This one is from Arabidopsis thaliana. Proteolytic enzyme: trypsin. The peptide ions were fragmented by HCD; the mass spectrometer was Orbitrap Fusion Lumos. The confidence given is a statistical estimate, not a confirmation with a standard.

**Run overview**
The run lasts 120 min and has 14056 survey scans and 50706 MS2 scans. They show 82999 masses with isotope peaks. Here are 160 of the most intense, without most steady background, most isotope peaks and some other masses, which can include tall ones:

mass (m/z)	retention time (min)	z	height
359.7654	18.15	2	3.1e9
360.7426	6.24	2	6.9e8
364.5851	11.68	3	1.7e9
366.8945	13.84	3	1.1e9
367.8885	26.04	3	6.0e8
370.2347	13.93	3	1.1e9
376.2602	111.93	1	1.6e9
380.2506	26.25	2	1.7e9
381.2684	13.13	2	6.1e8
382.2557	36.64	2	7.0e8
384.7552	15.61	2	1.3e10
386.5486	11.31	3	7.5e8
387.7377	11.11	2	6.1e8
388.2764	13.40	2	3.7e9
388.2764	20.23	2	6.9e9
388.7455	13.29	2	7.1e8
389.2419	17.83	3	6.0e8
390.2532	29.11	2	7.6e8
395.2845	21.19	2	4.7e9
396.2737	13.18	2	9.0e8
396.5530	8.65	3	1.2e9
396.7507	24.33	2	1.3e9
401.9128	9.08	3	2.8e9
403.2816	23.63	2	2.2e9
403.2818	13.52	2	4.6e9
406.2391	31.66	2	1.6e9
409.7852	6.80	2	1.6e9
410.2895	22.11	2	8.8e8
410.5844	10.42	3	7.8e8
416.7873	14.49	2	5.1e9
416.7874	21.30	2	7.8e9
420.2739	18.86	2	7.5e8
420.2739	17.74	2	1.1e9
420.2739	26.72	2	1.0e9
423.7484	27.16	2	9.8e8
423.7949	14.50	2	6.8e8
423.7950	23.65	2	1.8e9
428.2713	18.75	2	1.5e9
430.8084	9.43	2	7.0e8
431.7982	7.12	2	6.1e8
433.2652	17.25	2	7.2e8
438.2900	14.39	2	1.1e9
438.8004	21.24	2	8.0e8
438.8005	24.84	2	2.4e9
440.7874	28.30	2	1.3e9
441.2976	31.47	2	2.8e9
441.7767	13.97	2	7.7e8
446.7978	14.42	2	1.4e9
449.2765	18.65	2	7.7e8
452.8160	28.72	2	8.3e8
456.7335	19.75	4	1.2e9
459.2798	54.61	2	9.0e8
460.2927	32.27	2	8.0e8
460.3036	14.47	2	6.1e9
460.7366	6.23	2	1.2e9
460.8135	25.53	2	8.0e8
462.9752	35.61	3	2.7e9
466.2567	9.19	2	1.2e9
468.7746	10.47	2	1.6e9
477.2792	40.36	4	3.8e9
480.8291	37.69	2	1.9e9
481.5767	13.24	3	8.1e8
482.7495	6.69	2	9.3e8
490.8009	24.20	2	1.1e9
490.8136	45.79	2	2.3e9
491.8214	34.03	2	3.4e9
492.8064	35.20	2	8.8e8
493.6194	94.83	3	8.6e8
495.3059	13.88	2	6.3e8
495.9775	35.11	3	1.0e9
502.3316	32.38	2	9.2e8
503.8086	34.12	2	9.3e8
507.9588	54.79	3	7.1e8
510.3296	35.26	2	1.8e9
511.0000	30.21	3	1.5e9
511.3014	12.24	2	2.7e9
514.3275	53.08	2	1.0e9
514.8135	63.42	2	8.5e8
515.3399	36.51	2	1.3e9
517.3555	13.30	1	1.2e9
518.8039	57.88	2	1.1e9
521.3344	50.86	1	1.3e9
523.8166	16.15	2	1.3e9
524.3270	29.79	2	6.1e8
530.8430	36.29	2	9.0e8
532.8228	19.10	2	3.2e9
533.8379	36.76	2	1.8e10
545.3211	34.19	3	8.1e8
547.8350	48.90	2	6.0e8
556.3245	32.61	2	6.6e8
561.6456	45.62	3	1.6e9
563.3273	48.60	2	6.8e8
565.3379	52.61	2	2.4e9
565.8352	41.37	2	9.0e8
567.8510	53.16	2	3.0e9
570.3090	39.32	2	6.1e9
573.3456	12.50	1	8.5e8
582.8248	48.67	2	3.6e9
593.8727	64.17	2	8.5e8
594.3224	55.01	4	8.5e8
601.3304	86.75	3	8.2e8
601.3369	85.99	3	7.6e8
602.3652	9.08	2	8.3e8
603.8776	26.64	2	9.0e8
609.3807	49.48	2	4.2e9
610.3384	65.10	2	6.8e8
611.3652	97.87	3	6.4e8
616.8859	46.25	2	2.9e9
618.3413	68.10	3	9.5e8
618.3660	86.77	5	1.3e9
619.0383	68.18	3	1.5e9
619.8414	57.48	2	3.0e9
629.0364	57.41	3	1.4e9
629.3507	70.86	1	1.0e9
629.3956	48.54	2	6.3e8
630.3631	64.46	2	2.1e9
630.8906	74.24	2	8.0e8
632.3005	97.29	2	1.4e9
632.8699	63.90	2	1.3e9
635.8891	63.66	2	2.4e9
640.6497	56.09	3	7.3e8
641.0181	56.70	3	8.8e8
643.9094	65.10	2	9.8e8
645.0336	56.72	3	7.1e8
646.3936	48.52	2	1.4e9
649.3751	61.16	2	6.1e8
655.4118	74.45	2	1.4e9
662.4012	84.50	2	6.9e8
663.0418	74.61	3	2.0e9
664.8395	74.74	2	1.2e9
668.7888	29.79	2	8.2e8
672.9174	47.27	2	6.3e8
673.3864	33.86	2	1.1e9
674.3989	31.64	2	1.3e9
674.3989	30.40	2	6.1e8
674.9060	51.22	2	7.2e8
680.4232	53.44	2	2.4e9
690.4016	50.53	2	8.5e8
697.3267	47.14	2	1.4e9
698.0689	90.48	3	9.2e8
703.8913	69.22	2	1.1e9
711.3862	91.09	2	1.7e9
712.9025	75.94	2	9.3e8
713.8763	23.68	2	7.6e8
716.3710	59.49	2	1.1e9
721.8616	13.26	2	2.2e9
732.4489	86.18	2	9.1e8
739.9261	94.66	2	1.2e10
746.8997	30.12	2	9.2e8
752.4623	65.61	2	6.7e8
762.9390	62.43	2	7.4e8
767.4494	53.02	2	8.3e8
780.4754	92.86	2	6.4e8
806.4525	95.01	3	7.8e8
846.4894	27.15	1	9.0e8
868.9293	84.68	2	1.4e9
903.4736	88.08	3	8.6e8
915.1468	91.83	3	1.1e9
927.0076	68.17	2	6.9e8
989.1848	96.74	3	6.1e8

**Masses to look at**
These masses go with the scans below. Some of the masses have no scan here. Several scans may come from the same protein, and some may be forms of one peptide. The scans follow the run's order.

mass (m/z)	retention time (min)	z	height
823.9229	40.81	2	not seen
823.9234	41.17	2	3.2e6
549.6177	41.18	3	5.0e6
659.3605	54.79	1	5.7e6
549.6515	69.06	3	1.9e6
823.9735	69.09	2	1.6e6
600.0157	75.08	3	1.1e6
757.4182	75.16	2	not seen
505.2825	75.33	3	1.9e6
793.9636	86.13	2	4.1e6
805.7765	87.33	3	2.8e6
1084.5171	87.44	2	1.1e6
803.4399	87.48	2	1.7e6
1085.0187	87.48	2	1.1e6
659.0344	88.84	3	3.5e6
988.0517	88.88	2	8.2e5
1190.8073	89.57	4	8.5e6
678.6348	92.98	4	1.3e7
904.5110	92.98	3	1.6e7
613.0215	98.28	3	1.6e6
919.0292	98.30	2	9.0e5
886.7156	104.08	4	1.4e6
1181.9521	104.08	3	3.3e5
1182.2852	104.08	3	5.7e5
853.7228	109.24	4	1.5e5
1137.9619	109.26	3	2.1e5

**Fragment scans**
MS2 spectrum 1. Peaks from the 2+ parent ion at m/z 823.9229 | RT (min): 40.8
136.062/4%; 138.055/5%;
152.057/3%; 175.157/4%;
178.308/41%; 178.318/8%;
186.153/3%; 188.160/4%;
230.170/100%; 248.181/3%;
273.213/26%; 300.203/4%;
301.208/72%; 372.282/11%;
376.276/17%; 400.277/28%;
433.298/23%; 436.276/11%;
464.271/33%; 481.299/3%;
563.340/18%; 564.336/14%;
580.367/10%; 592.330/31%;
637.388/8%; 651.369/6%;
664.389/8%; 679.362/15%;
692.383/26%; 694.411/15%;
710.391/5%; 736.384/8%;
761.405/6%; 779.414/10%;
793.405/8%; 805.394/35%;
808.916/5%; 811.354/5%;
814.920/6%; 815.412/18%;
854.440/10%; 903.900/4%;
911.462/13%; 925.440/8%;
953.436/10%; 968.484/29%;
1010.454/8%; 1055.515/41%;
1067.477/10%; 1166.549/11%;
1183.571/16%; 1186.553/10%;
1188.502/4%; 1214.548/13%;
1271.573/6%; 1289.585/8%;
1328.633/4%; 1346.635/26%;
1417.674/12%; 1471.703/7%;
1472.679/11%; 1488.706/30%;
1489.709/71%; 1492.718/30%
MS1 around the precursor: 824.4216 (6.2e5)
Identified fragments: 230.17 (intact tag), 273.21 (a(1)), 301.21 (b(1)), 376.28 (y(1)), 433.30 (y(2)), 436.28 (a(2)), 464.27 (b(2)), 563.34 (y(3)-NH3), 564.34 (a(3)), 580.37 (y(3)), 592.33 (b(3)), 637.39 (y(4)), 651.37 (a(4)), 679.36 (b(4)), 694.41 (y(5)), 736.38 (b(5)), 793.41 (b(6)), 814.92 (p-H2O(2+)), 815.41 (p-NH3(2+)), 854.44 (y(6)), 911.46 (y(7)), 925.44 (a(7)), 953.44 (b(7)), 968.48 (y(8)), 1010.45 (b(8)), 1055.52 (y(9)), 1067.48 (b(9)), 1166.55 (y(10)-NH3), 1183.57 (y(10)), 1186.55 (a(10)), 1214.55 (b(10)), 1271.57 (b(11)), 1328.63 (y(11)-H2O), 1346.64 (y(11))
Candidate sequences: {"[TMT6plex]-AYQSGGC[Carbamidomethyl]GGFGK[TMT6plex]": "99%"}
Source protein: 4-hydroxyphenylpyruvate dioxygenase (HPD, P93836)

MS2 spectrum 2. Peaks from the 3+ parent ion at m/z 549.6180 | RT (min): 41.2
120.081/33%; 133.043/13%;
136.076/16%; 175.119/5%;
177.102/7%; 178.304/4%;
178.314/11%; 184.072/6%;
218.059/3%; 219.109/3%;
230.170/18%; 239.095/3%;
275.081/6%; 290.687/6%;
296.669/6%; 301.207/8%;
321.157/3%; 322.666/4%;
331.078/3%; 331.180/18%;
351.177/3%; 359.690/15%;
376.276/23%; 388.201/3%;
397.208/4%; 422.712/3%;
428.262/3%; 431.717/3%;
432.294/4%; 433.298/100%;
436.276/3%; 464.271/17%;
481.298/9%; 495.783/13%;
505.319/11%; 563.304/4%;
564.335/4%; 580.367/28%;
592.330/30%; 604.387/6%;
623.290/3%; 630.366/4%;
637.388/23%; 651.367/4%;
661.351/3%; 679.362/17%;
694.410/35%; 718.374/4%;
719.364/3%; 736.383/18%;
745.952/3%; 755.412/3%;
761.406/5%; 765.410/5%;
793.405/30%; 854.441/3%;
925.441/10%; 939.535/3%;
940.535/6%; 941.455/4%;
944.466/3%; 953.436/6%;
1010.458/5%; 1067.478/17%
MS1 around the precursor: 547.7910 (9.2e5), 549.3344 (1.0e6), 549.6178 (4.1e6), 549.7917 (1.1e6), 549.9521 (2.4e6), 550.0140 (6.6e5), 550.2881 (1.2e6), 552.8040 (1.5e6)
The same neutral mass as scan 1, in a different charge state and at about the same time. The peaks in common include that scan's b(8), b(9), y(1), y(2), y(3), y(4), y(5) and y(6).
Identified fragments: 120.08 (imm. F), 133.04 (imm. C(cam)), 136.08 (imm. Y), 218.06 (internal GC[Carbamidomethyl]), 230.17 (intact tag), 275.08 (internal GGC[Carbamidomethyl]), 290.69 (y(3)(2+)), 301.21 (b(1)), 376.28 (y(1)), 433.30 (y(2)), 436.28 (a(2)), 464.27 (b(2)), 564.34 (a(3)), 580.37 (y(3)), 592.33 (b(3)), 637.39 (y(4)), 651.37 (a(4)), 661.35 (b(4)-H2O), 679.36 (b(4)), 694.41 (y(5)), 718.37 (b(5)-H2O), 719.36 (b(5)-NH3), 736.38 (b(5)), 765.41 (a(6)), 793.41 (b(6)), 854.44 (y(6)), 925.44 (a(7)), 953.44 (b(7)), 1010.46 (b(8)), 1067.48 (b(9))
Candidate sequences: {"[TMT6plex]-AYQSGGC[Carbamidomethyl]GGFGK[TMT6plex]": "99%"}
Source protein: 4-hydroxyphenylpyruvate dioxygenase (HPD, P93836)

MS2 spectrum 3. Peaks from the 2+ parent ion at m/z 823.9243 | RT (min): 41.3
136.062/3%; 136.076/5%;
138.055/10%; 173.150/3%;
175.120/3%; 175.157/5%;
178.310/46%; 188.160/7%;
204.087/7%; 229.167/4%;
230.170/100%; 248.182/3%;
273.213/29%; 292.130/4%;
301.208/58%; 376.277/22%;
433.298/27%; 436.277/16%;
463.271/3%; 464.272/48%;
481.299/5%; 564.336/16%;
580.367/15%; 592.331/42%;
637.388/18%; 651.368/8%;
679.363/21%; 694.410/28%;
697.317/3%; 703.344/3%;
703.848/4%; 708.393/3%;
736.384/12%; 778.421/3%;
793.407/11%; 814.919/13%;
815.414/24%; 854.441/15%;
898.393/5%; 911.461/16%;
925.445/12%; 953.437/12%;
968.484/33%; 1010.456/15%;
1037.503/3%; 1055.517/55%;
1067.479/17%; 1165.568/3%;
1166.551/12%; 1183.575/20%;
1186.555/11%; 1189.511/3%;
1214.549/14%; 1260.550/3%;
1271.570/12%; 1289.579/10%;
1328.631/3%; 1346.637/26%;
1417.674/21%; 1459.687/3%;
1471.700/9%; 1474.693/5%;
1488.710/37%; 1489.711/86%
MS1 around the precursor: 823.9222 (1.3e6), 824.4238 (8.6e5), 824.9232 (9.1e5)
The same neutral mass as scan 2, at another charge and at about the same time. The peaks in common include scan 2's b(8), b(9), y(1), y(2), y(3), y(4), y(5) and y(6).
Identified fragments: 136.08 (imm. Y), 230.17 (intact tag), 273.21 (a(1)), 292.13 (internal YQ), 301.21 (b(1)), 376.28 (y(1)), 433.30 (y(2)), 436.28 (a(2)), 464.27 (b(2)), 564.34 (a(3)), 580.37 (y(3)), 592.33 (b(3)), 637.39 (y(4)), 651.37 (a(4)), 679.36 (b(4)), 694.41 (y(5)), 708.39 (a(5)), 736.38 (b(5)), 793.41 (b(6)), 814.92 (p-H2O(2+)), 815.41 (p-NH3(2+)), 854.44 (y(6)), 911.46 (y(7)), 925.45 (a(7)), 953.44 (b(7)), 968.48 (y(8)), 1010.46 (b(8)), 1037.50 (y(9)-H2O), 1055.52 (y(9)), 1067.48 (b(9)), 1165.57 (y(10)-H2O), 1166.55 (y(10)-NH3), 1183.58 (y(10)), 1186.56 (a(10)), 1214.55 (b(10)), 1271.57 (b(11)), 1328.63 (y(11)-H2O), 1346.64 (y(11))
Candidate sequences: {"[TMT6plex]-AYQSGGC[Carbamidomethyl]GGFGK[TMT6plex]": "99%"}
Source protein: 4-hydroxyphenylpyruvate dioxygenase (HPD, P93836)

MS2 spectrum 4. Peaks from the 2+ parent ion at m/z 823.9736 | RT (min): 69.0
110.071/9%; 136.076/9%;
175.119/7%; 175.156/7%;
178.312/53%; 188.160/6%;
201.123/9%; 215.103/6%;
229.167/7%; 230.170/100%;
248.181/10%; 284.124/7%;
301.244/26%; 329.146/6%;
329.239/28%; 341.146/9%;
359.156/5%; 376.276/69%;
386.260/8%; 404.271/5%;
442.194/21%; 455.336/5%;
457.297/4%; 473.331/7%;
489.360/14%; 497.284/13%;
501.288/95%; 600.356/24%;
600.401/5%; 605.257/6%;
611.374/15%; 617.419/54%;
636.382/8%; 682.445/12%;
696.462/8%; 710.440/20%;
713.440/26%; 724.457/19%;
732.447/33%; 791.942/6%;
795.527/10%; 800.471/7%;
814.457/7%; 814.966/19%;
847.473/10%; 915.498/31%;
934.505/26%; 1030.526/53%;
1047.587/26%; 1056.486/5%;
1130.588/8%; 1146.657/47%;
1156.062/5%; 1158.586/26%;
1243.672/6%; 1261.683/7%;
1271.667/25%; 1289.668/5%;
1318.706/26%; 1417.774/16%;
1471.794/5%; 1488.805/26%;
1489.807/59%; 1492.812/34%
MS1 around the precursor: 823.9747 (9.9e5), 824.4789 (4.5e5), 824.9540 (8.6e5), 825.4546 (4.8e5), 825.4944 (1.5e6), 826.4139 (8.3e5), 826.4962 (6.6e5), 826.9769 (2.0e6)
Identified fragments: 201.12 (internal LS), 215.10 (internal DV), 230.17 (intact tag), 301.24 (a(1)), 329.24 (b(1)), 376.28 (y(1)), 386.26 (b(2)), 489.36 (y(2)), 501.29 (b(3)), 600.36 (b(4)), 617.42 (y(3)), 713.44 (b(5)), 732.45 (y(4)), 800.47 (b(6)), 814.97 (p-H2O(2+)), 847.47 (y(5)), 915.50 (b(7)), 934.51 (y(6)), 1030.53 (b(8)), 1047.59 (y(7)), 1130.59 (a(9)), 1146.66 (y(8)), 1158.59 (b(9)), 1243.67 (y(9)-H2O), 1261.68 (y(9)), 1271.67 (b(10)), 1318.71 (y(10))
Candidate sequences: {"[TMT6plex]-VGDVLSDDQIK[TMT6plex]": "99%"}
Source protein: 4-hydroxyphenylpyruvate dioxygenase (HPD, P93836)

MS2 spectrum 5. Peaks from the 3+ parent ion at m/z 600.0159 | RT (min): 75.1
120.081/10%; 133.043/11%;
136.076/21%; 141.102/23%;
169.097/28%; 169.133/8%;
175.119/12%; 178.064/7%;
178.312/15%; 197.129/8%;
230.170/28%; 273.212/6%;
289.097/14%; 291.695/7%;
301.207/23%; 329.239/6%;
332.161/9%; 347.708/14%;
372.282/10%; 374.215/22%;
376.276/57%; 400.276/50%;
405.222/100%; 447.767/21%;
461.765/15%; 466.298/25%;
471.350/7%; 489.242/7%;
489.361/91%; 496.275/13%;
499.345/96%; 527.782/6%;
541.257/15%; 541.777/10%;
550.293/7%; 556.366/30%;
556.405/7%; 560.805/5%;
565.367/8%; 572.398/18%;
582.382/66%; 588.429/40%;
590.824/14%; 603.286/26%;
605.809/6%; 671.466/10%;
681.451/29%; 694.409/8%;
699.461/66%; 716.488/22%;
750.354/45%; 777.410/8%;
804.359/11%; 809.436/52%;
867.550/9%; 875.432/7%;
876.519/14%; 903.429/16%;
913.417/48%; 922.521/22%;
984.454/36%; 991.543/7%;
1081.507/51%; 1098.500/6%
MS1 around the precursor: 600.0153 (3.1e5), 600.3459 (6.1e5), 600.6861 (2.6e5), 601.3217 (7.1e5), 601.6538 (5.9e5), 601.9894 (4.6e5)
Identified fragments: 133.04 (imm. C(cam)), 230.17 (intact tag), 329.24 (b(1)), 347.71 (b(4)(2+)), 376.28 (y(1)), 405.22 (b(5)(2+)), 461.77 (b(6)(2+)), 466.30 (b(2)), 471.35 (y(2)-H2O), 489.36 (y(2)), 541.78 (b(7)(2+)), 565.37 (b(3)), 588.43 (y(3)), 605.81 (b(8)(2+)), 694.41 (b(4)), 699.46 (y(4)-NH3), 716.49 (y(4)), 809.44 (b(5)), 876.52 (y(5)), 922.52 (b(6))
Candidate sequences: {"[TMT6plex]-VHVEDIC[Carbamidomethyl]QVLK[TMT6plex]": "99%"}
Source protein: At1g19690 (At1g19690, Q147R9)

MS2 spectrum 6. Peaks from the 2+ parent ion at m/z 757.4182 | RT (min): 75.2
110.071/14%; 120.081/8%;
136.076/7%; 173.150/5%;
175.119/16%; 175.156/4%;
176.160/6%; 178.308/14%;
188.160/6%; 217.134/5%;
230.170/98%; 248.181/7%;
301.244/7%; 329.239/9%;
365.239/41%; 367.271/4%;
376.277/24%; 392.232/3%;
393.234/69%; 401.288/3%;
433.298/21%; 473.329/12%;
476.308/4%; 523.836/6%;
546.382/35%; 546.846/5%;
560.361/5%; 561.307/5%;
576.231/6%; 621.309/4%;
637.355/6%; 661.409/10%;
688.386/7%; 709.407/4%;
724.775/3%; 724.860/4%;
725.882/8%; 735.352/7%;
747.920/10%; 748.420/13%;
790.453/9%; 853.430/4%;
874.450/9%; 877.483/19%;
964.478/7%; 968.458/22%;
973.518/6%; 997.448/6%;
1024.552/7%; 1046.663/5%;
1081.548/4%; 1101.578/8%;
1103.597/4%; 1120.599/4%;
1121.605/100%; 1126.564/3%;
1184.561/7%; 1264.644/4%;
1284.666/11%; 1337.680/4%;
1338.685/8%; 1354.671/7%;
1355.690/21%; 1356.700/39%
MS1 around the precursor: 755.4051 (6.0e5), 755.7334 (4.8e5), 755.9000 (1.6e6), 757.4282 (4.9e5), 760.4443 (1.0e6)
Identified fragments: 120.08 (imm. F), 136.08 (imm. Y), 230.17 (intact tag), 365.24 (a(1)), 376.28 (y(1)), 393.23 (b(1)), 433.30 (y(2)), 546.38 (y(3)), 561.31 (y(8)(2+)), 576.23 (internal PFSED), 637.36 (b(3)), 661.41 (y(4)), 748.42 (p-H2O(2+)), 790.45 (y(5)), 853.43 (b(5)), 877.48 (y(6)), 968.46 (b(6)), 1024.55 (y(7)), 1081.55 (b(7)), 1103.60 (y(8)-H2O), 1121.61 (y(8))
Candidate sequences: {"[TMT6plex]-YPFSEDLGK[TMT6plex]": "99%"}
Source protein: V-type proton ATPase subunit a2 (VHA-a2, Q9SJT7)

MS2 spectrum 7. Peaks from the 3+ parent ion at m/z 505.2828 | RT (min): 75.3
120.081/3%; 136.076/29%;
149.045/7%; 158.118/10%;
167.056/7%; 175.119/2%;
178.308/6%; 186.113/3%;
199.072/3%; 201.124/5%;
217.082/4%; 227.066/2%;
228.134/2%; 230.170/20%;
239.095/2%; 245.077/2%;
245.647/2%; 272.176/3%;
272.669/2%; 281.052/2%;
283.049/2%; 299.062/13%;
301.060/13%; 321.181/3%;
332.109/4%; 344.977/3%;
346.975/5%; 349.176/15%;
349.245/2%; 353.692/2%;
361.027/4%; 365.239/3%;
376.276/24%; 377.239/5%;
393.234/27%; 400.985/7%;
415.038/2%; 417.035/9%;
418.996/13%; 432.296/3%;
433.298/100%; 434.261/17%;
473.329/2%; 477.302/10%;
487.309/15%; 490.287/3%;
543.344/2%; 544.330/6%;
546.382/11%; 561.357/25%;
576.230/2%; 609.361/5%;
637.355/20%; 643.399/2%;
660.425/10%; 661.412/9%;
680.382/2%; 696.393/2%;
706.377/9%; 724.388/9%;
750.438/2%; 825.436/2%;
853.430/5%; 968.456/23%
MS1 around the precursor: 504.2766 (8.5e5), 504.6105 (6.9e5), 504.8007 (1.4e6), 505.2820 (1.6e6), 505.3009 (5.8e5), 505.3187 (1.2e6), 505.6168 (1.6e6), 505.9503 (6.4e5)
Same neutral mass as scan 6, at another charge and at about the same time. The peaks in common include scan 6's b(1), b(3), b(5), b(6), y(1), y(2), y(3) and y(4).
Identified fragments: 120.08 (imm. F), 136.08 (imm. Y), 199.07 (internal SE-H2O), 217.08 (internal SE), 227.07 (internal ED-H2O), 230.17 (intact tag), 245.08 (internal ED), 332.11 (internal SED), 365.24 (a(1)), 376.28 (y(1)), 393.23 (b(1)), 433.30 (y(2)), 490.29 (b(2)), 546.38 (y(3)), 576.23 (internal PFSED), 609.36 (a(3)), 637.36 (b(3)), 643.40 (y(4)-H2O), 661.41 (y(4)), 696.39 (a(4)), 706.38 (b(4)-H2O), 724.39 (b(4)), 825.44 (a(5)), 853.43 (b(5)), 968.46 (b(6))
Candidate sequences: {"[TMT6plex]-YPFSEDLGK[TMT6plex]": "99%"}
Source protein: V-type proton ATPase subunit a2 (VHA-a2, Q9SJT7)

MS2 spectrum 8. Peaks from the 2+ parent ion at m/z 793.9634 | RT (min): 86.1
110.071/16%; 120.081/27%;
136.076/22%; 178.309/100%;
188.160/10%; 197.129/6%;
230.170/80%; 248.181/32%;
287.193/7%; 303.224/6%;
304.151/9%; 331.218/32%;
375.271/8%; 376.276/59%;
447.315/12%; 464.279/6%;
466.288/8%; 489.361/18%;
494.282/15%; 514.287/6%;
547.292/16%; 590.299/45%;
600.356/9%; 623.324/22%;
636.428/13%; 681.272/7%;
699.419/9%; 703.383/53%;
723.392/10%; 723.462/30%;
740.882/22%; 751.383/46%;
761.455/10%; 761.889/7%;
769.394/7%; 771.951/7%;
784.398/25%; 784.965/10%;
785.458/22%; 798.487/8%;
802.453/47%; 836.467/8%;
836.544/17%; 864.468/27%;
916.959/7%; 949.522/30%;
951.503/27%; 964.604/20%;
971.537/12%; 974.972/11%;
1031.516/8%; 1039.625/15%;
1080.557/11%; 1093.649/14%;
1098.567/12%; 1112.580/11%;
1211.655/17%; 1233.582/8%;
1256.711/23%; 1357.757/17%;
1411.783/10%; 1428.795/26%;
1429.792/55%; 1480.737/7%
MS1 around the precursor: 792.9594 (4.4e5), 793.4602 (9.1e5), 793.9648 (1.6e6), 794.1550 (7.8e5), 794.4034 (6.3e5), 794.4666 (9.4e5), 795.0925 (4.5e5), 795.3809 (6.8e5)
Identified fragments: 120.08 (imm. F), 136.08 (imm. Y), 230.17 (intact tag), 303.22 (a(1)), 331.22 (b(1)), 376.28 (y(1)), 466.29 (a(2)), 489.36 (y(2)), 494.28 (b(2)), 623.32 (b(3)), 636.43 (y(3)), 723.39 (a(4)), 723.46 (y(4)), 751.38 (b(4)), 784.97 (p-H2O(2+)), 785.46 (p-NH3(2+)), 836.47 (a(5)), 836.54 (y(5)), 864.47 (b(5)), 951.50 (b(6)), 964.60 (y(6)), 1080.56 (b(7)-H2O), 1093.65 (y(7)), 1098.57 (b(7)), 1211.66 (b(8)), 1256.71 (y(8))
Candidate sequences: {"[TMT6plex]-TYEQLSFLK[TMT6plex]": "99%"}
Source protein: Serine carboxypeptidase-like 49 (SCPL49, P32826)

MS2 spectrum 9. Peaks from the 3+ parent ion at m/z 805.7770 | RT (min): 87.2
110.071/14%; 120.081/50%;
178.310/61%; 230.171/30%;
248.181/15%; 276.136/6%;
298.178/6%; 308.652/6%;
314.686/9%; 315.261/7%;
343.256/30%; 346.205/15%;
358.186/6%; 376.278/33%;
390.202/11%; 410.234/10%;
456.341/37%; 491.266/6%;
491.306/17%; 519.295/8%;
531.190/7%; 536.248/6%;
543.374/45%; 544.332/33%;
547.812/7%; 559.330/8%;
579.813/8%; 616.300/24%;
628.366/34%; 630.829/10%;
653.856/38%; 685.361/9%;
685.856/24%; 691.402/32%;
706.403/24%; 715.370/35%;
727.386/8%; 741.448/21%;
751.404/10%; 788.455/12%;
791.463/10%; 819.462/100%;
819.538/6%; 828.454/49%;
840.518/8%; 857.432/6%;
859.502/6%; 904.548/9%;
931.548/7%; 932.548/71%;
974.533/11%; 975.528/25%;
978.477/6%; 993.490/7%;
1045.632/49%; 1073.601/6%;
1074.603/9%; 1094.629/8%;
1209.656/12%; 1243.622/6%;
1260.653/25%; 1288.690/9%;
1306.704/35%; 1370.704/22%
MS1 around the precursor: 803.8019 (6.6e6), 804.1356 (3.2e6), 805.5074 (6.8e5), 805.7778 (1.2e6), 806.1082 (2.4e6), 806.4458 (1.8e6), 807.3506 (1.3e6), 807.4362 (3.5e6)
Identified fragments: none made
Candidate sequences: none found

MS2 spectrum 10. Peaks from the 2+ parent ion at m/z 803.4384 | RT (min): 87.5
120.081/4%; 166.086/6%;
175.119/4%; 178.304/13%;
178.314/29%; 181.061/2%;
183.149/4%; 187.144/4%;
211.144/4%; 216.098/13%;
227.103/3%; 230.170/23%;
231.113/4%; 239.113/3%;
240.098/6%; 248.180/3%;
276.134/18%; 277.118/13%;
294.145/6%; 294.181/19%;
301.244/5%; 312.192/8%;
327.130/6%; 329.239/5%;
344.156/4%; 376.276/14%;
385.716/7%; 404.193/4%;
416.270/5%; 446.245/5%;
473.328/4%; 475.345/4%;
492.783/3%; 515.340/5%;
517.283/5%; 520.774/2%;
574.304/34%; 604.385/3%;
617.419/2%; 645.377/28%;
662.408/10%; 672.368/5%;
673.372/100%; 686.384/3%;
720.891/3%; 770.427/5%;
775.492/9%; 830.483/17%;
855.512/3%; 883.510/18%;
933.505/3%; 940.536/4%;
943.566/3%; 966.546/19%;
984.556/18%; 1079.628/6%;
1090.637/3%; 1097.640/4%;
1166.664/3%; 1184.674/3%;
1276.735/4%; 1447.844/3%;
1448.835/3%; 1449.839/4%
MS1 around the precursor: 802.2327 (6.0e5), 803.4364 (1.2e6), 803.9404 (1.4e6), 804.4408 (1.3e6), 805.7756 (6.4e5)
Identified fragments: 120.08 (imm. F), 166.09 (y(1)), 183.15 (internal PL-CO), 211.14 (internal PL), 216.10 (internal SQ), 230.17 (intact tag), 276.13 (y(2)-H2O), 277.12 (y(2)-NH3), 294.15 (y(2)), 294.18 (internal PLT-H2O), 312.19 (internal PLT), 344.16 (internal SQQ), 404.19 (y(3)-H2O), 446.25 (b(2)), 517.28 (b(3)), 574.30 (b(4)), 645.38 (a(5)), 673.37 (b(5)), 770.43 (b(6)), 855.51 (a(7)), 883.51 (b(7)), 933.51 (y(8)), 966.55 (b(8)-H2O), 984.56 (b(8)), 1079.63 (b(9)-H2O), 1097.64 (b(9)), 1166.66 (b(10)-H2O), 1184.67 (b(10))
Candidate sequences: {"[TMT6plex]-SEAGVPLTISQQF": "99%"}
Source protein: Mitochondrial carnitine/acylcarnitine carrier-like protein (BOU, Q93XM7)

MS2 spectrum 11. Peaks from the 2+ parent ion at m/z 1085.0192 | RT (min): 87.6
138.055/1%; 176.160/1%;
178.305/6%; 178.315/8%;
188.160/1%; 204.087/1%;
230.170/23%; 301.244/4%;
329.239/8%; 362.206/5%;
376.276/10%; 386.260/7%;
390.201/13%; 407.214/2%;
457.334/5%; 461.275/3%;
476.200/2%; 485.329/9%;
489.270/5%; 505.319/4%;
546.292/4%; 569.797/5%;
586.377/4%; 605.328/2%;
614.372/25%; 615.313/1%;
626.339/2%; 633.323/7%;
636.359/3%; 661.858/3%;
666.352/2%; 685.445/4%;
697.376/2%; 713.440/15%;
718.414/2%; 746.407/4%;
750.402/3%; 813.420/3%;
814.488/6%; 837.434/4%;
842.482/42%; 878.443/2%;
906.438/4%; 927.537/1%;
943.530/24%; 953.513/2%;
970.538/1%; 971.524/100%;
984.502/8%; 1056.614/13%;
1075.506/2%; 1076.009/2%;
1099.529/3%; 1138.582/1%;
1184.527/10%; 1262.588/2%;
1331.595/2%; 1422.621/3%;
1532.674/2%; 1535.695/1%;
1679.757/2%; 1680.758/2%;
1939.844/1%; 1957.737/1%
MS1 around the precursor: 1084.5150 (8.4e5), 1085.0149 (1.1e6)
Identified fragments: 230.17 (intact tag), 362.21 (a(1)), 376.28 (y(1)), 390.20 (b(1)), 461.28 (a(2)), 489.27 (b(2)), 505.32 (y(2)), 546.29 (b(3)), 605.33 (a(4)), 615.31 (b(4)-H2O), 633.32 (b(4)), 636.36 (y(3)), 718.41 (a(5)), 746.41 (b(5)), 750.40 (y(4)), 837.43 (y(5)), 878.44 (a(6)), 906.44 (b(6)), 984.50 (y(6)), 1075.51 (p-H2O(2+)), 1076.01 (p-NH3(2+)), 1099.53 (y(7)), 1184.53 (b(8)), 1262.59 (y(8)), 1331.60 (b(9)), 1422.62 (y(9)), 1532.67 (b(11)), 1535.70 (y(10)), 1679.76 (y(12)), 1680.76 (y(12) 13C)
Candidate sequences: {"[TMT6plex]-C[Carbamidomethyl]VGSLC[Carbamidomethyl]YDFSNMEK[TMT6plex] via the M+1 peak": "99%"}
Source protein: Serine carboxypeptidase-like 49 (SCPL49, P32826)

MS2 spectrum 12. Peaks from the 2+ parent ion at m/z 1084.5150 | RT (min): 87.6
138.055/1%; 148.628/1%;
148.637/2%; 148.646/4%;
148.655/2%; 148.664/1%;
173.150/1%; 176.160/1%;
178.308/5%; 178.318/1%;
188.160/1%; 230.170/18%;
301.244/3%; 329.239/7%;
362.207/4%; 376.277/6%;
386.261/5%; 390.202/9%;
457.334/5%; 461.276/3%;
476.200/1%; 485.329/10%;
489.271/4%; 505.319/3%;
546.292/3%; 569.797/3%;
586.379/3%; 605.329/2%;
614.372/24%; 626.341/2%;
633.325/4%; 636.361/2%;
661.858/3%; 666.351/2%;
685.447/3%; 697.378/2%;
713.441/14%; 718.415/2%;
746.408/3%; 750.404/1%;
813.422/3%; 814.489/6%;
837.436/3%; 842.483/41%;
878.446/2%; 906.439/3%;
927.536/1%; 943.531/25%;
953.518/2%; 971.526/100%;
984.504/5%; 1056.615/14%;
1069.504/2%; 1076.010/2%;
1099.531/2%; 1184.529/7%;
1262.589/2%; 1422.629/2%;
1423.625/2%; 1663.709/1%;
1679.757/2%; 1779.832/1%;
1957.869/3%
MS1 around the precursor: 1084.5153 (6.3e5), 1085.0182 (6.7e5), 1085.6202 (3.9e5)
Identified fragments: 230.17 (intact tag), 362.21 (a(1)), 376.28 (y(1)), 390.20 (b(1)), 461.28 (a(2)), 489.27 (b(2)), 505.32 (y(2)), 546.29 (b(3)), 605.33 (a(4)), 633.33 (b(4)), 636.36 (y(3)), 718.42 (a(5)), 746.41 (b(5)), 750.40 (y(4)), 837.44 (y(5)), 878.45 (a(6)), 906.44 (b(6)), 984.50 (y(6)), 1069.50 (b(7)), 1076.01 (p-NH3(2+)), 1099.53 (y(7)), 1184.53 (b(8)), 1262.59 (y(8)), 1422.63 (y(9)), 1423.63 (y(9) 13C), 1663.71 (b(12)), 1679.76 (y(12))
Candidate sequences: {"[TMT6plex]-C[Carbamidomethyl]VGSLC[Carbamidomethyl]YDFSNMEK[TMT6plex]": "99%"}
Source protein: Serine carboxypeptidase-like 49 (SCPL49, P32826)

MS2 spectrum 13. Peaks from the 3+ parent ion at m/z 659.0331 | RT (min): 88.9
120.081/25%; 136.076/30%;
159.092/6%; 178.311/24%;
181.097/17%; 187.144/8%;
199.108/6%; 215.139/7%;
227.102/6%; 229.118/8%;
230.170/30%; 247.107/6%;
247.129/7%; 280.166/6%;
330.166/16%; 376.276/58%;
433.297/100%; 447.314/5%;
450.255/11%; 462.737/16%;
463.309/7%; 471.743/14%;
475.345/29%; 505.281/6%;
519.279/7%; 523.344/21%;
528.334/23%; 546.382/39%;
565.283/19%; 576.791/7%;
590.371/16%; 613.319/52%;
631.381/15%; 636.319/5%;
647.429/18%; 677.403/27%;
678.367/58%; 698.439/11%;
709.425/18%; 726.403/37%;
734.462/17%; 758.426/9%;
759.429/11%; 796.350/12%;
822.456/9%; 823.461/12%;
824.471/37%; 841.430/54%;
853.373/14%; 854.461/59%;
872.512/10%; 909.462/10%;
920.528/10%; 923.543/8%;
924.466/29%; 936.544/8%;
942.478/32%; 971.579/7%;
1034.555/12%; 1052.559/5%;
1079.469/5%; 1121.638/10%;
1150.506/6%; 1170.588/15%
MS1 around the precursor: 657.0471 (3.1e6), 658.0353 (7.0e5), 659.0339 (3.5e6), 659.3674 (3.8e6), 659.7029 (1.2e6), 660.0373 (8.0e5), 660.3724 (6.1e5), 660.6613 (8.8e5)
Identified fragments: 120.08 (imm. F), 136.08 (imm. Y), 230.17 (intact tag), 376.28 (y(1)), 450.26 (b(2)), 475.35 (y(2)), 590.37 (y(3)), 613.32 (b(3)), 677.40 (y(4)), 726.40 (b(4)), 824.47 (y(5)), 854.46 (b(5)), 923.54 (y(6)), 1034.56 (b(7)-H2O), 1052.56 (b(7)), 1121.64 (y(8))
Candidate sequences: {"[TMT6plex]-GYYIQPTVFSDVK[TMT6plex]": "90%"}
Source protein: Aldehyde dehydrogenase family 2 member B7, mitochondrial (ALDH2B7, Q8S528)

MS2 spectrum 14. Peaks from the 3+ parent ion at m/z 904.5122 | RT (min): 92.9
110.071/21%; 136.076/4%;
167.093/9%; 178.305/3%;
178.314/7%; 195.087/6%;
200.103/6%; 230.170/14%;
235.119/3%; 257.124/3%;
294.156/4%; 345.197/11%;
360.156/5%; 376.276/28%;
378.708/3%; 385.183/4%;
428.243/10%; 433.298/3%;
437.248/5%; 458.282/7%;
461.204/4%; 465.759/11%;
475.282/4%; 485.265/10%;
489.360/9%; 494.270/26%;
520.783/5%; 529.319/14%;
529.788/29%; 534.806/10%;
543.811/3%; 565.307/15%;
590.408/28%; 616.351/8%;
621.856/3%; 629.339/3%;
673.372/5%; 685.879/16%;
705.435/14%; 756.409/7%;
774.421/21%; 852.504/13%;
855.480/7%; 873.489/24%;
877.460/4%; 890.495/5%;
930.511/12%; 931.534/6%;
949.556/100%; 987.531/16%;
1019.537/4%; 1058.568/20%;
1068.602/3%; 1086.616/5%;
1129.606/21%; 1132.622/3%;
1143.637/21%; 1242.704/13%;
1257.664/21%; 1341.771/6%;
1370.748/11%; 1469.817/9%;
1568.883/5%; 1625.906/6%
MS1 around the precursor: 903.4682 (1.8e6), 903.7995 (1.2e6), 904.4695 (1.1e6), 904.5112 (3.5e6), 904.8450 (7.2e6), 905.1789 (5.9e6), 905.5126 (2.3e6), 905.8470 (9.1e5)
Identified fragments: 110.07 (imm. H), 167.09 (internal GH-CO), 195.09 (internal GH), 200.10 (internal AQ), 230.17 (intact tag), 235.12 (internal HP), 257.12 (internal GGAA), 294.16 (internal VGH), 345.20 (b(1)), 360.16 (internal PFD), 376.28 (y(1)), 458.28 (b(2)), 461.20 (internal PFDT), 475.28 (y(6)(2+)), 489.36 (y(2)), 529.32 (b(3)), 534.81 (y(7)-H2O(2+)), 543.81 (y(7)(2+)), 590.41 (y(3)), 616.35 (b(4)), 621.86 (y(9)(2+)), 673.37 (b(5)), 705.44 (y(4)), 756.41 (b(6)-H2O), 774.42 (b(6)), 852.50 (y(5)), 855.48 (b(7)-H2O), 873.49 (b(7)), 930.51 (b(8)), 949.56 (y(6)), 987.53 (b(9)), 1058.57 (b(10)), 1068.60 (y(7)-H2O), 1086.62 (y(7)), 1129.61 (b(11)), 1143.64 (y(8)), 1242.70 (y(9)), 1257.66 (b(12)), 1341.77 (y(10)), 1370.75 (b(13)), 1469.82 (b(14)), 1568.88 (b(15)), 1625.91 (b(16))
Candidate sequences: {"[TMT6plex]-DLASGTVGGAAQLVVGHPFDTIK[TMT6plex]": "99%"}
Source protein: Mitochondrial carnitine/acylcarnitine carrier-like protein (BOU, Q93XM7)

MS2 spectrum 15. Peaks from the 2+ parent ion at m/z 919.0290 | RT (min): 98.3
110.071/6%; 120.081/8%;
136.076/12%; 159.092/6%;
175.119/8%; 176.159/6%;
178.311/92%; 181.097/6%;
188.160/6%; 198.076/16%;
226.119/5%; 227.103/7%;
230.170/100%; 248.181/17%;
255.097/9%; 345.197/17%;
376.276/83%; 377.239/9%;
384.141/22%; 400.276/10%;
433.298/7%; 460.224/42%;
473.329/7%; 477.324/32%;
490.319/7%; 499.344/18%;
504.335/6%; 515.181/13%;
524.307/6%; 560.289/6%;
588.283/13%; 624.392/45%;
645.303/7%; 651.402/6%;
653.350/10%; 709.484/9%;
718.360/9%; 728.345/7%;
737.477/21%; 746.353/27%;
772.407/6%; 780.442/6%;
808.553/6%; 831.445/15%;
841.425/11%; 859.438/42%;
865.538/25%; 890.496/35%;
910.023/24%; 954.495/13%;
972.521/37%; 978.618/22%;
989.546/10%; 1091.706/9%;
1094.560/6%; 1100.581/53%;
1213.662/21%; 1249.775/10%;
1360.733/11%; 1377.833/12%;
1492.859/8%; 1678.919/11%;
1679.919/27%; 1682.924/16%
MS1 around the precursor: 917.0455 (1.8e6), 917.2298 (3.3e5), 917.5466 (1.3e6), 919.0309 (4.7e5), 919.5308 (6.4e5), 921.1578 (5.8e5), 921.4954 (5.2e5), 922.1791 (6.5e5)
Identified fragments: 120.08 (imm. F), 230.17 (intact tag), 345.20 (b(1)), 376.28 (y(1)), 460.22 (b(2)), 477.32 (y(2)), 560.29 (a(3)), 588.28 (b(3)), 624.39 (y(3)), 645.30 (b(4)), 718.36 (a(5)), 728.35 (b(5)-H2O), 737.48 (y(4)), 746.35 (b(5)), 831.45 (a(6)), 841.43 (b(6)-H2O), 859.44 (b(6)), 865.54 (y(5)), 910.02 (p-H2O(2+)), 972.52 (b(7)), 978.62 (y(6)), 1091.71 (y(7)), 1100.58 (b(8)), 1213.66 (b(9)), 1249.78 (y(9)), 1360.73 (b(10)), 1377.83 (y(10)), 1492.86 (y(11))
Candidate sequences: {"[TMT6plex]-DDQGTLLQIFTK[TMT6plex]": "99%"}
Source protein: 4-hydroxyphenylpyruvate dioxygenase (HPD, P93836)

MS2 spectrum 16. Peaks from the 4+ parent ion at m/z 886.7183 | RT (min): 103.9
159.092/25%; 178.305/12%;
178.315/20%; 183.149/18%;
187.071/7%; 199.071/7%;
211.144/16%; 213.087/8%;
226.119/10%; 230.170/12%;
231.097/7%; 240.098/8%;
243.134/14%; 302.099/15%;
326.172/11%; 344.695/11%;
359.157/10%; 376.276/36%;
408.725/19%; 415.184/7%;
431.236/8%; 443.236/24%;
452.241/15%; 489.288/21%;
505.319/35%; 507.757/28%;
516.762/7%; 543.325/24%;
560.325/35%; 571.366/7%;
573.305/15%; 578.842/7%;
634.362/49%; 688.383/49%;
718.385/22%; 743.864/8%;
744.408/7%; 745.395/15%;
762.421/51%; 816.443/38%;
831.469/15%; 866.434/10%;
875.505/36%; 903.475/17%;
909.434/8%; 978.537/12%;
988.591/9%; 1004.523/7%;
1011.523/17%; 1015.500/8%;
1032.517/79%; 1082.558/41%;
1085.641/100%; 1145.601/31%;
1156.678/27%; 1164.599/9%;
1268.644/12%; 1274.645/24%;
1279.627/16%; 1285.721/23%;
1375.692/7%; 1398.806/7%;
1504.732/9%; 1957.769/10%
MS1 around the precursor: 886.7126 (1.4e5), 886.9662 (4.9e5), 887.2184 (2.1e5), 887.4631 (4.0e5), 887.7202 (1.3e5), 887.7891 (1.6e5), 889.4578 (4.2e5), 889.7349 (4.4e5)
Identified fragments: 183.15 (internal PL-CO), 187.07 (internal GE), 211.14 (internal PL), 213.09 (internal ET-H2O), 230.17 (intact tag), 231.10 (internal ET), 243.13 (internal EI), 302.10 (internal GED), 359.16 (internal TEQ), 376.28 (y(1)), 415.18 (internal GEDL), 489.29 (b(3)), 505.32 (y(2)), 543.33 (y(7)(2+)), 560.33 (b(4)), 578.84 (y(8)(2+)), 634.36 (y(3)), 688.38 (b(5)), 744.41 (y(4)-H2O), 745.40 (y(4)-NH3), 762.42 (y(4)), 816.44 (b(6)), 875.51 (y(5)), 903.48 (b(7)), 988.59 (y(6)), 1004.52 (a(8)), 1015.50 (b(8)-NH3), 1032.52 (b(8)), 1085.64 (y(7)), 1145.60 (b(9)), 1156.68 (y(8)), 1274.65 (b(10)), 1285.72 (y(9)), 1375.69 (b(11)), 1398.81 (y(10)), 1504.73 (b(12))
Candidate sequences: {"[TMT6plex]-SATAQQSEIETEQVGEDLLEAPLLQEEK[TMT6plex]": "99%"}
Source protein: V-type proton ATPase subunit a2 (VHA-a2, Q9SJT7)

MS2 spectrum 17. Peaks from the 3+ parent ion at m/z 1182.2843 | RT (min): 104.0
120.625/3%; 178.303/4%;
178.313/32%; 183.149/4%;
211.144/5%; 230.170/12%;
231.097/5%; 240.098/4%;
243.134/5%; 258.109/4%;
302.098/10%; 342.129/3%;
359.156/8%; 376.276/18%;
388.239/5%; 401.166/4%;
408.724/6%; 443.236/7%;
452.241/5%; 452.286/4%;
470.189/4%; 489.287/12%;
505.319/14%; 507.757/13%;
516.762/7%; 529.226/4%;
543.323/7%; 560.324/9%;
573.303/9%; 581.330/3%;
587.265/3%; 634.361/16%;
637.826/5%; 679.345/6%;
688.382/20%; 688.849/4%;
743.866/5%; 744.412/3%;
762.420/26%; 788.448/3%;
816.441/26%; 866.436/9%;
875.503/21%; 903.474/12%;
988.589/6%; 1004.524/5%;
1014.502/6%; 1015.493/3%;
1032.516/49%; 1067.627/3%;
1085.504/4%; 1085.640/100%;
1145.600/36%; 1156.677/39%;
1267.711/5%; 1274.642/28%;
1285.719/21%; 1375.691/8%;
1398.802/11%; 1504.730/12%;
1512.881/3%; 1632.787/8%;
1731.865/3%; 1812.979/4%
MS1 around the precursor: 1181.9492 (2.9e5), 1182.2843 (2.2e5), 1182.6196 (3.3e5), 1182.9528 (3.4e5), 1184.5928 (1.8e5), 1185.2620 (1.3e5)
Identified fragments: 183.15 (internal PL-CO), 211.14 (internal PL), 230.17 (intact tag), 231.10 (internal ET), 240.10 (internal EQ-H2O), 243.13 (internal EI), 258.11 (internal EQ), 302.10 (internal GED), 359.16 (internal TEQ), 376.28 (y(1)), 388.24 (b(2)), 401.17 (internal VGED), 452.29 (internal PLLQ), 489.29 (b(3)), 505.32 (y(2)), 543.32 (y(7)(2+)), 560.32 (b(4)), 581.33 (internal PLLQE), 634.36 (y(3)), 688.38 (b(5)), 744.41 (y(4)-H2O), 762.42 (y(4)), 788.45 (a(6)), 816.44 (b(6)), 875.50 (y(5)), 903.47 (b(7)), 988.59 (y(6)), 1004.52 (a(8)), 1014.50 (b(8)-H2O), 1015.49 (b(8)-NH3), 1032.52 (b(8)), 1067.63 (y(7)-H2O), 1085.64 (y(7)), 1145.60 (b(9)), 1156.68 (y(8)), 1267.71 (y(9)-H2O), 1274.64 (b(10)), 1285.72 (y(9)), 1375.69 (b(11)), 1398.80 (y(10)), 1504.73 (b(12)), 1632.79 (b(13)), 1731.87 (b(14)), 1812.98 (y(14))
Candidate sequences: {"[TMT6plex]-SATAQQSEIETEQVGEDLLEAPLLQEEK[TMT6plex] via the M+1 peak": "99%"}
Source protein: V-type proton ATPase subunit a2 (VHA-a2, Q9SJT7)

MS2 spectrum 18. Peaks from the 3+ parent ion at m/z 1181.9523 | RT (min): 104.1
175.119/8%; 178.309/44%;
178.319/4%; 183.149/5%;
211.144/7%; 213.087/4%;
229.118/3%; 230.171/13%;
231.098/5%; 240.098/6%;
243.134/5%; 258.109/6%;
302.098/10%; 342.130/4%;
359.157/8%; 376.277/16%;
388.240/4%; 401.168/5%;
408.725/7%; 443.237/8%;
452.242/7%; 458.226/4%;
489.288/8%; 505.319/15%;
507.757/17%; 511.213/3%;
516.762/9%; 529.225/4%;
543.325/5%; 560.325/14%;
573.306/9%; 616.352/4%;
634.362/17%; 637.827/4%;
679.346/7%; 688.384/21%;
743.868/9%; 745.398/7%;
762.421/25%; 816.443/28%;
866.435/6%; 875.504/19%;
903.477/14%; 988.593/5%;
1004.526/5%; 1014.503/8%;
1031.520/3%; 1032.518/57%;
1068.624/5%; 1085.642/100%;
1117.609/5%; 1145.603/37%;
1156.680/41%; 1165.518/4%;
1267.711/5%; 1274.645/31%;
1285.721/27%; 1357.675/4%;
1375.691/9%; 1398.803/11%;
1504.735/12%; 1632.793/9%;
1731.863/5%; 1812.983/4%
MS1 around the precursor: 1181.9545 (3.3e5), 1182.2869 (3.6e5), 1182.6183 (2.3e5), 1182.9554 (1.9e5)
Same neutral mass as scan 16, at another charge and at about the same time. Recurring here: scan 16's y(4), y(5), y(6), y(7), y(7)(2+), y(8), y(9) and y(10).
Identified fragments: 183.15 (internal PL-CO), 211.14 (internal PL), 213.09 (internal ET-H2O), 229.12 (internal DL), 230.17 (intact tag), 231.10 (internal ET), 240.10 (internal EQ-H2O), 243.13 (internal EI), 258.11 (internal EQ), 302.10 (internal GED), 359.16 (internal TEQ), 376.28 (y(1)), 388.24 (b(2)), 401.17 (internal VGED), 458.23 (internal QSEI), 489.29 (b(3)), 505.32 (y(2)), 543.33 (y(7)(2+)), 560.33 (b(4)), 616.35 (y(3)-H2O), 634.36 (y(3)), 688.38 (b(5)), 745.40 (y(4)-NH3), 762.42 (y(4)), 816.44 (b(6)), 875.50 (y(5)), 903.48 (b(7)), 988.59 (y(6)), 1004.53 (a(8)), 1014.50 (b(8)-H2O), 1032.52 (b(8)), 1068.62 (y(7)-NH3), 1085.64 (y(7)), 1117.61 (a(9)), 1145.60 (b(9)), 1156.68 (y(8)), 1267.71 (y(9)-H2O), 1274.65 (b(10)), 1285.72 (y(9)), 1357.68 (b(11)-H2O), 1375.69 (b(11)), 1398.80 (y(10)), 1504.74 (b(12)), 1632.79 (b(13)), 1731.86 (b(14)), 1812.98 (y(14))
Candidate sequences: {"[TMT6plex]-SATAQQSEIETEQVGEDLLEAPLLQEEK[TMT6plex]": "99%"}
Source protein: V-type proton ATPase subunit a2 (VHA-a2, Q9SJT7)

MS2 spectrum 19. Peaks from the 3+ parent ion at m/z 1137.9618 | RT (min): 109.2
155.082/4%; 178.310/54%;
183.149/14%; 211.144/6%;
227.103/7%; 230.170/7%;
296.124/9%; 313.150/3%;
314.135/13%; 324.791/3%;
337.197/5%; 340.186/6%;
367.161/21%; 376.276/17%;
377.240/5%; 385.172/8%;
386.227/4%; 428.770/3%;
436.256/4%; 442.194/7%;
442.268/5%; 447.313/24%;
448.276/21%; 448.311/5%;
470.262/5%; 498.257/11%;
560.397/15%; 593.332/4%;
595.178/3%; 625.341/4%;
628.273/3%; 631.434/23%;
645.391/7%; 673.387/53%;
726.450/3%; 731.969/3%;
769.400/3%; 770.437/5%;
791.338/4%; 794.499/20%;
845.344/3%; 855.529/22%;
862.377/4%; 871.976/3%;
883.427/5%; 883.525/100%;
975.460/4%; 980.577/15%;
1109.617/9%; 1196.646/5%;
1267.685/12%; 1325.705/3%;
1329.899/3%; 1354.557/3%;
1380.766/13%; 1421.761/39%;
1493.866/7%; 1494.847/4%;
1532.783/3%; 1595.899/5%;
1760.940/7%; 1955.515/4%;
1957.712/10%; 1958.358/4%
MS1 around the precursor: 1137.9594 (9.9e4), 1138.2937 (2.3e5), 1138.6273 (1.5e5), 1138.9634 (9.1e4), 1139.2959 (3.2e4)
Identified fragments: 155.08 (internal GP), 183.15 (internal PI-CO), 211.14 (internal PI), 227.10 (internal PE), 230.17 (intact tag), 296.12 (internal PES-H2O), 313.15 (internal PTN), 314.14 (internal PES), 340.19 (internal IPE), 376.28 (y(1)), 377.24 (b(1)), 385.17 (internal PESA), 436.26 (internal PQPI), 442.19 (internal EPTN), 447.31 (y(2)), 448.28 (b(2)), 498.26 (internal PESAL), 560.40 (y(3)), 628.27 (internal PTNEW), 631.43 (y(4)), 645.39 (a(4)), 673.39 (b(4)), 770.44 (b(5)), 791.34 (internal PTNEWY), 794.50 (y(5)), 855.53 (a(6)), 871.98 (y(13)-H2O(2+)), 883.53 (b(6)), 980.58 (b(7)), 1109.62 (b(8)), 1196.65 (b(9)), 1267.69 (b(10)), 1380.77 (b(11)), 1421.76 (y(10)), 1493.87 (b(12)), 1532.78 (y(11)-H2O), 1760.94 (y(13))
Candidate sequences: {"[TMT6plex]-FAPQPIPESALLTGPLEPTNEWYAIAK[TMT6plex]": "99%"}
Source protein: Putative GDP-L-fucose synthase 2 (GER2, Q9LMU0)

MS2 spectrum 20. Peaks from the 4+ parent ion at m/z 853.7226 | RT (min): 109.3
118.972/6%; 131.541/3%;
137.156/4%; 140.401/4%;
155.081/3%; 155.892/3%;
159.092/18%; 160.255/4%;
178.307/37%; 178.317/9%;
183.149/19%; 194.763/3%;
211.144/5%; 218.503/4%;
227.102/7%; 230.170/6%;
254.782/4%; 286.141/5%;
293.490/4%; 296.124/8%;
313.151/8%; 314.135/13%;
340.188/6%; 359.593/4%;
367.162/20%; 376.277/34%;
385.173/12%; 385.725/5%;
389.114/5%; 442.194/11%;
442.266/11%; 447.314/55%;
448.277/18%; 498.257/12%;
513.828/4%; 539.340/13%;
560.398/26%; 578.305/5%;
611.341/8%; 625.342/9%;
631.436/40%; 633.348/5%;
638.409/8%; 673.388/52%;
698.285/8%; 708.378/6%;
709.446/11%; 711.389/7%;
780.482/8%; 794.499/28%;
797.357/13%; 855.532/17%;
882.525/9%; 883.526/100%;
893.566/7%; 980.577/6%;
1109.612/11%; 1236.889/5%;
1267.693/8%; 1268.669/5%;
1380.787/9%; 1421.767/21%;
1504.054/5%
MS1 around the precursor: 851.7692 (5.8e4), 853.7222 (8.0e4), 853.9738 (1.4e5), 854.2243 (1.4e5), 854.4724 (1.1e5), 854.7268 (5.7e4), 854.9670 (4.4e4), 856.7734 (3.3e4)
The same neutral mass as scan 19, at another charge and at about the same time. Recurring here: that scan's b(10), b(11), y(1), y(2), y(3), y(4), y(5) and y(10).
Identified fragments: 155.08 (internal GP), 159.09 (imm. W), 183.15 (internal PI-CO), 211.14 (internal PI), 227.10 (internal PE), 230.17 (intact tag), 296.12 (internal PES-H2O), 313.15 (internal PTN), 314.14 (internal PES), 340.19 (internal IPE), 376.28 (y(1)), 385.17 (internal PESA), 442.19 (internal EPTN), 447.31 (y(2)), 448.28 (b(2)), 498.26 (internal PESAL), 560.40 (y(3)), 611.34 (internal PESALL), 631.44 (y(4)), 673.39 (b(4)), 711.39 (y(10)(2+)), 794.50 (y(5)), 855.53 (a(6)), 883.53 (b(6)), 980.58 (b(7)), 1109.61 (b(8)), 1267.69 (b(10)), 1380.79 (b(11)), 1421.77 (y(10))
Candidate sequences: {"[TMT6plex]-FAPQPIPESALLTGPLEPTNEWYAIAK[TMT6plex]": "99%"}
Source protein: Putative GDP-L-fucose synthase 2 (GER2, Q9LMU0)

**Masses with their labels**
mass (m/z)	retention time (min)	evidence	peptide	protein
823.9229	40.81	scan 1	[TMT6plex]-AYQSGGC[Carbamidomethyl]GGFGK[TMT6plex]	HPD
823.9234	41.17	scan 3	[TMT6plex]-AYQSGGC[Carbamidomethyl]GGFGK[TMT6plex]	HPD
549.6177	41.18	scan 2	[TMT6plex]-AYQSGGC[Carbamidomethyl]GGFGK[TMT6plex]	HPD
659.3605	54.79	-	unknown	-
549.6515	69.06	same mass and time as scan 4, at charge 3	[TMT6plex]-VGDVLSDDQIK[TMT6plex]	HPD
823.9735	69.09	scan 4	[TMT6plex]-VGDVLSDDQIK[TMT6plex]	HPD
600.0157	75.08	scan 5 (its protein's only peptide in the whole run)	[TMT6plex]-VHVEDIC[Carbamidomethyl]QVLK[TMT6plex]	At1g19690 (Q147R9) (rests on one peptide)
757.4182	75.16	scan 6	[TMT6plex]-YPFSEDLGK[TMT6plex]	VHA-a2
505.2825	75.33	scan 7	[TMT6plex]-YPFSEDLGK[TMT6plex]	VHA-a2
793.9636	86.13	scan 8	[TMT6plex]-TYEQLSFLK[TMT6plex]	SCPL49
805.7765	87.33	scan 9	unknown	-
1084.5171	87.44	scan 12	[TMT6plex]-C[Carbamidomethyl]VGSLC[Carbamidomethyl]YDFSNMEK[TMT6plex]	SCPL49
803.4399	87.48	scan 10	[TMT6plex]-SEAGVPLTISQQF	BOU
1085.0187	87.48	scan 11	[TMT6plex]-C[Carbamidomethyl]VGSLC[Carbamidomethyl]YDFSNMEK[TMT6plex] via the M+1 peak	SCPL49
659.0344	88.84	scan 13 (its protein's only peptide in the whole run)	[TMT6plex]-GYYIQPTVFSDVK[TMT6plex]	ALDH2B7 (rests on one peptide)
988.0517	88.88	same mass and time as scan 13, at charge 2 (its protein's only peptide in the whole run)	[TMT6plex]-GYYIQPTVFSDVK[TMT6plex]	ALDH2B7 (rests on one peptide)
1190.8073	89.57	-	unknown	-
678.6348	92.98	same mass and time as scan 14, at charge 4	[TMT6plex]-DLASGTVGGAAQLVVGHPFDTIK[TMT6plex]	BOU
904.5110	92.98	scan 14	[TMT6plex]-DLASGTVGGAAQLVVGHPFDTIK[TMT6plex]	BOU
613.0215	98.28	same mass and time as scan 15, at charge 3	[TMT6plex]-DDQGTLLQIFTK[TMT6plex]	HPD
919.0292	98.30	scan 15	[TMT6plex]-DDQGTLLQIFTK[TMT6plex]	HPD
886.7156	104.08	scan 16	[TMT6plex]-SATAQQSEIETEQVGEDLLEAPLLQEEK[TMT6plex]	VHA-a2
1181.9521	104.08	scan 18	[TMT6plex]-SATAQQSEIETEQVGEDLLEAPLLQEEK[TMT6plex]	VHA-a2
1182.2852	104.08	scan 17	[TMT6plex]-SATAQQSEIETEQVGEDLLEAPLLQEEK[TMT6plex] via the M+1 peak	VHA-a2
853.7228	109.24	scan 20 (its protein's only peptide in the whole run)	[TMT6plex]-FAPQPIPESALLTGPLEPTNEWYAIAK[TMT6plex]	GER2 (rests on one peptide)
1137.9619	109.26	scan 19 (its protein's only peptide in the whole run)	[TMT6plex]-FAPQPIPESALLTGPLEPTNEWYAIAK[TMT6plex]	GER2 (rests on one peptide)

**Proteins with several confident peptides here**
- Scans 1, 2, 3, 4 and 15: 3 peptides of 4-hydroxyphenylpyruvate dioxygenase (HPD, P93836). These scans cover residues 350-360, 372-383 and 410-421 of its 445 residues.
- Scans 6, 7, 16, 17 and 18: 2 peptides of V-type proton ATPase subunit a2 (VHA-a2, Q9SJT7). These scans cover residues 155-182 and 269-277 of its 821 residues.
- Scans 8, 11 and 12: 2 peptides of Serine carboxypeptidase-like 49 (SCPL49, P32826). These scans cover residues 345-358 and 460-468 of its 516 residues.
- Scans 10 and 14: 2 peptides of Mitochondrial carnitine/acylcarnitine carrier-like protein (BOU, Q93XM7). These scans cover residues 7-29 and 96-108 of its 300 residues.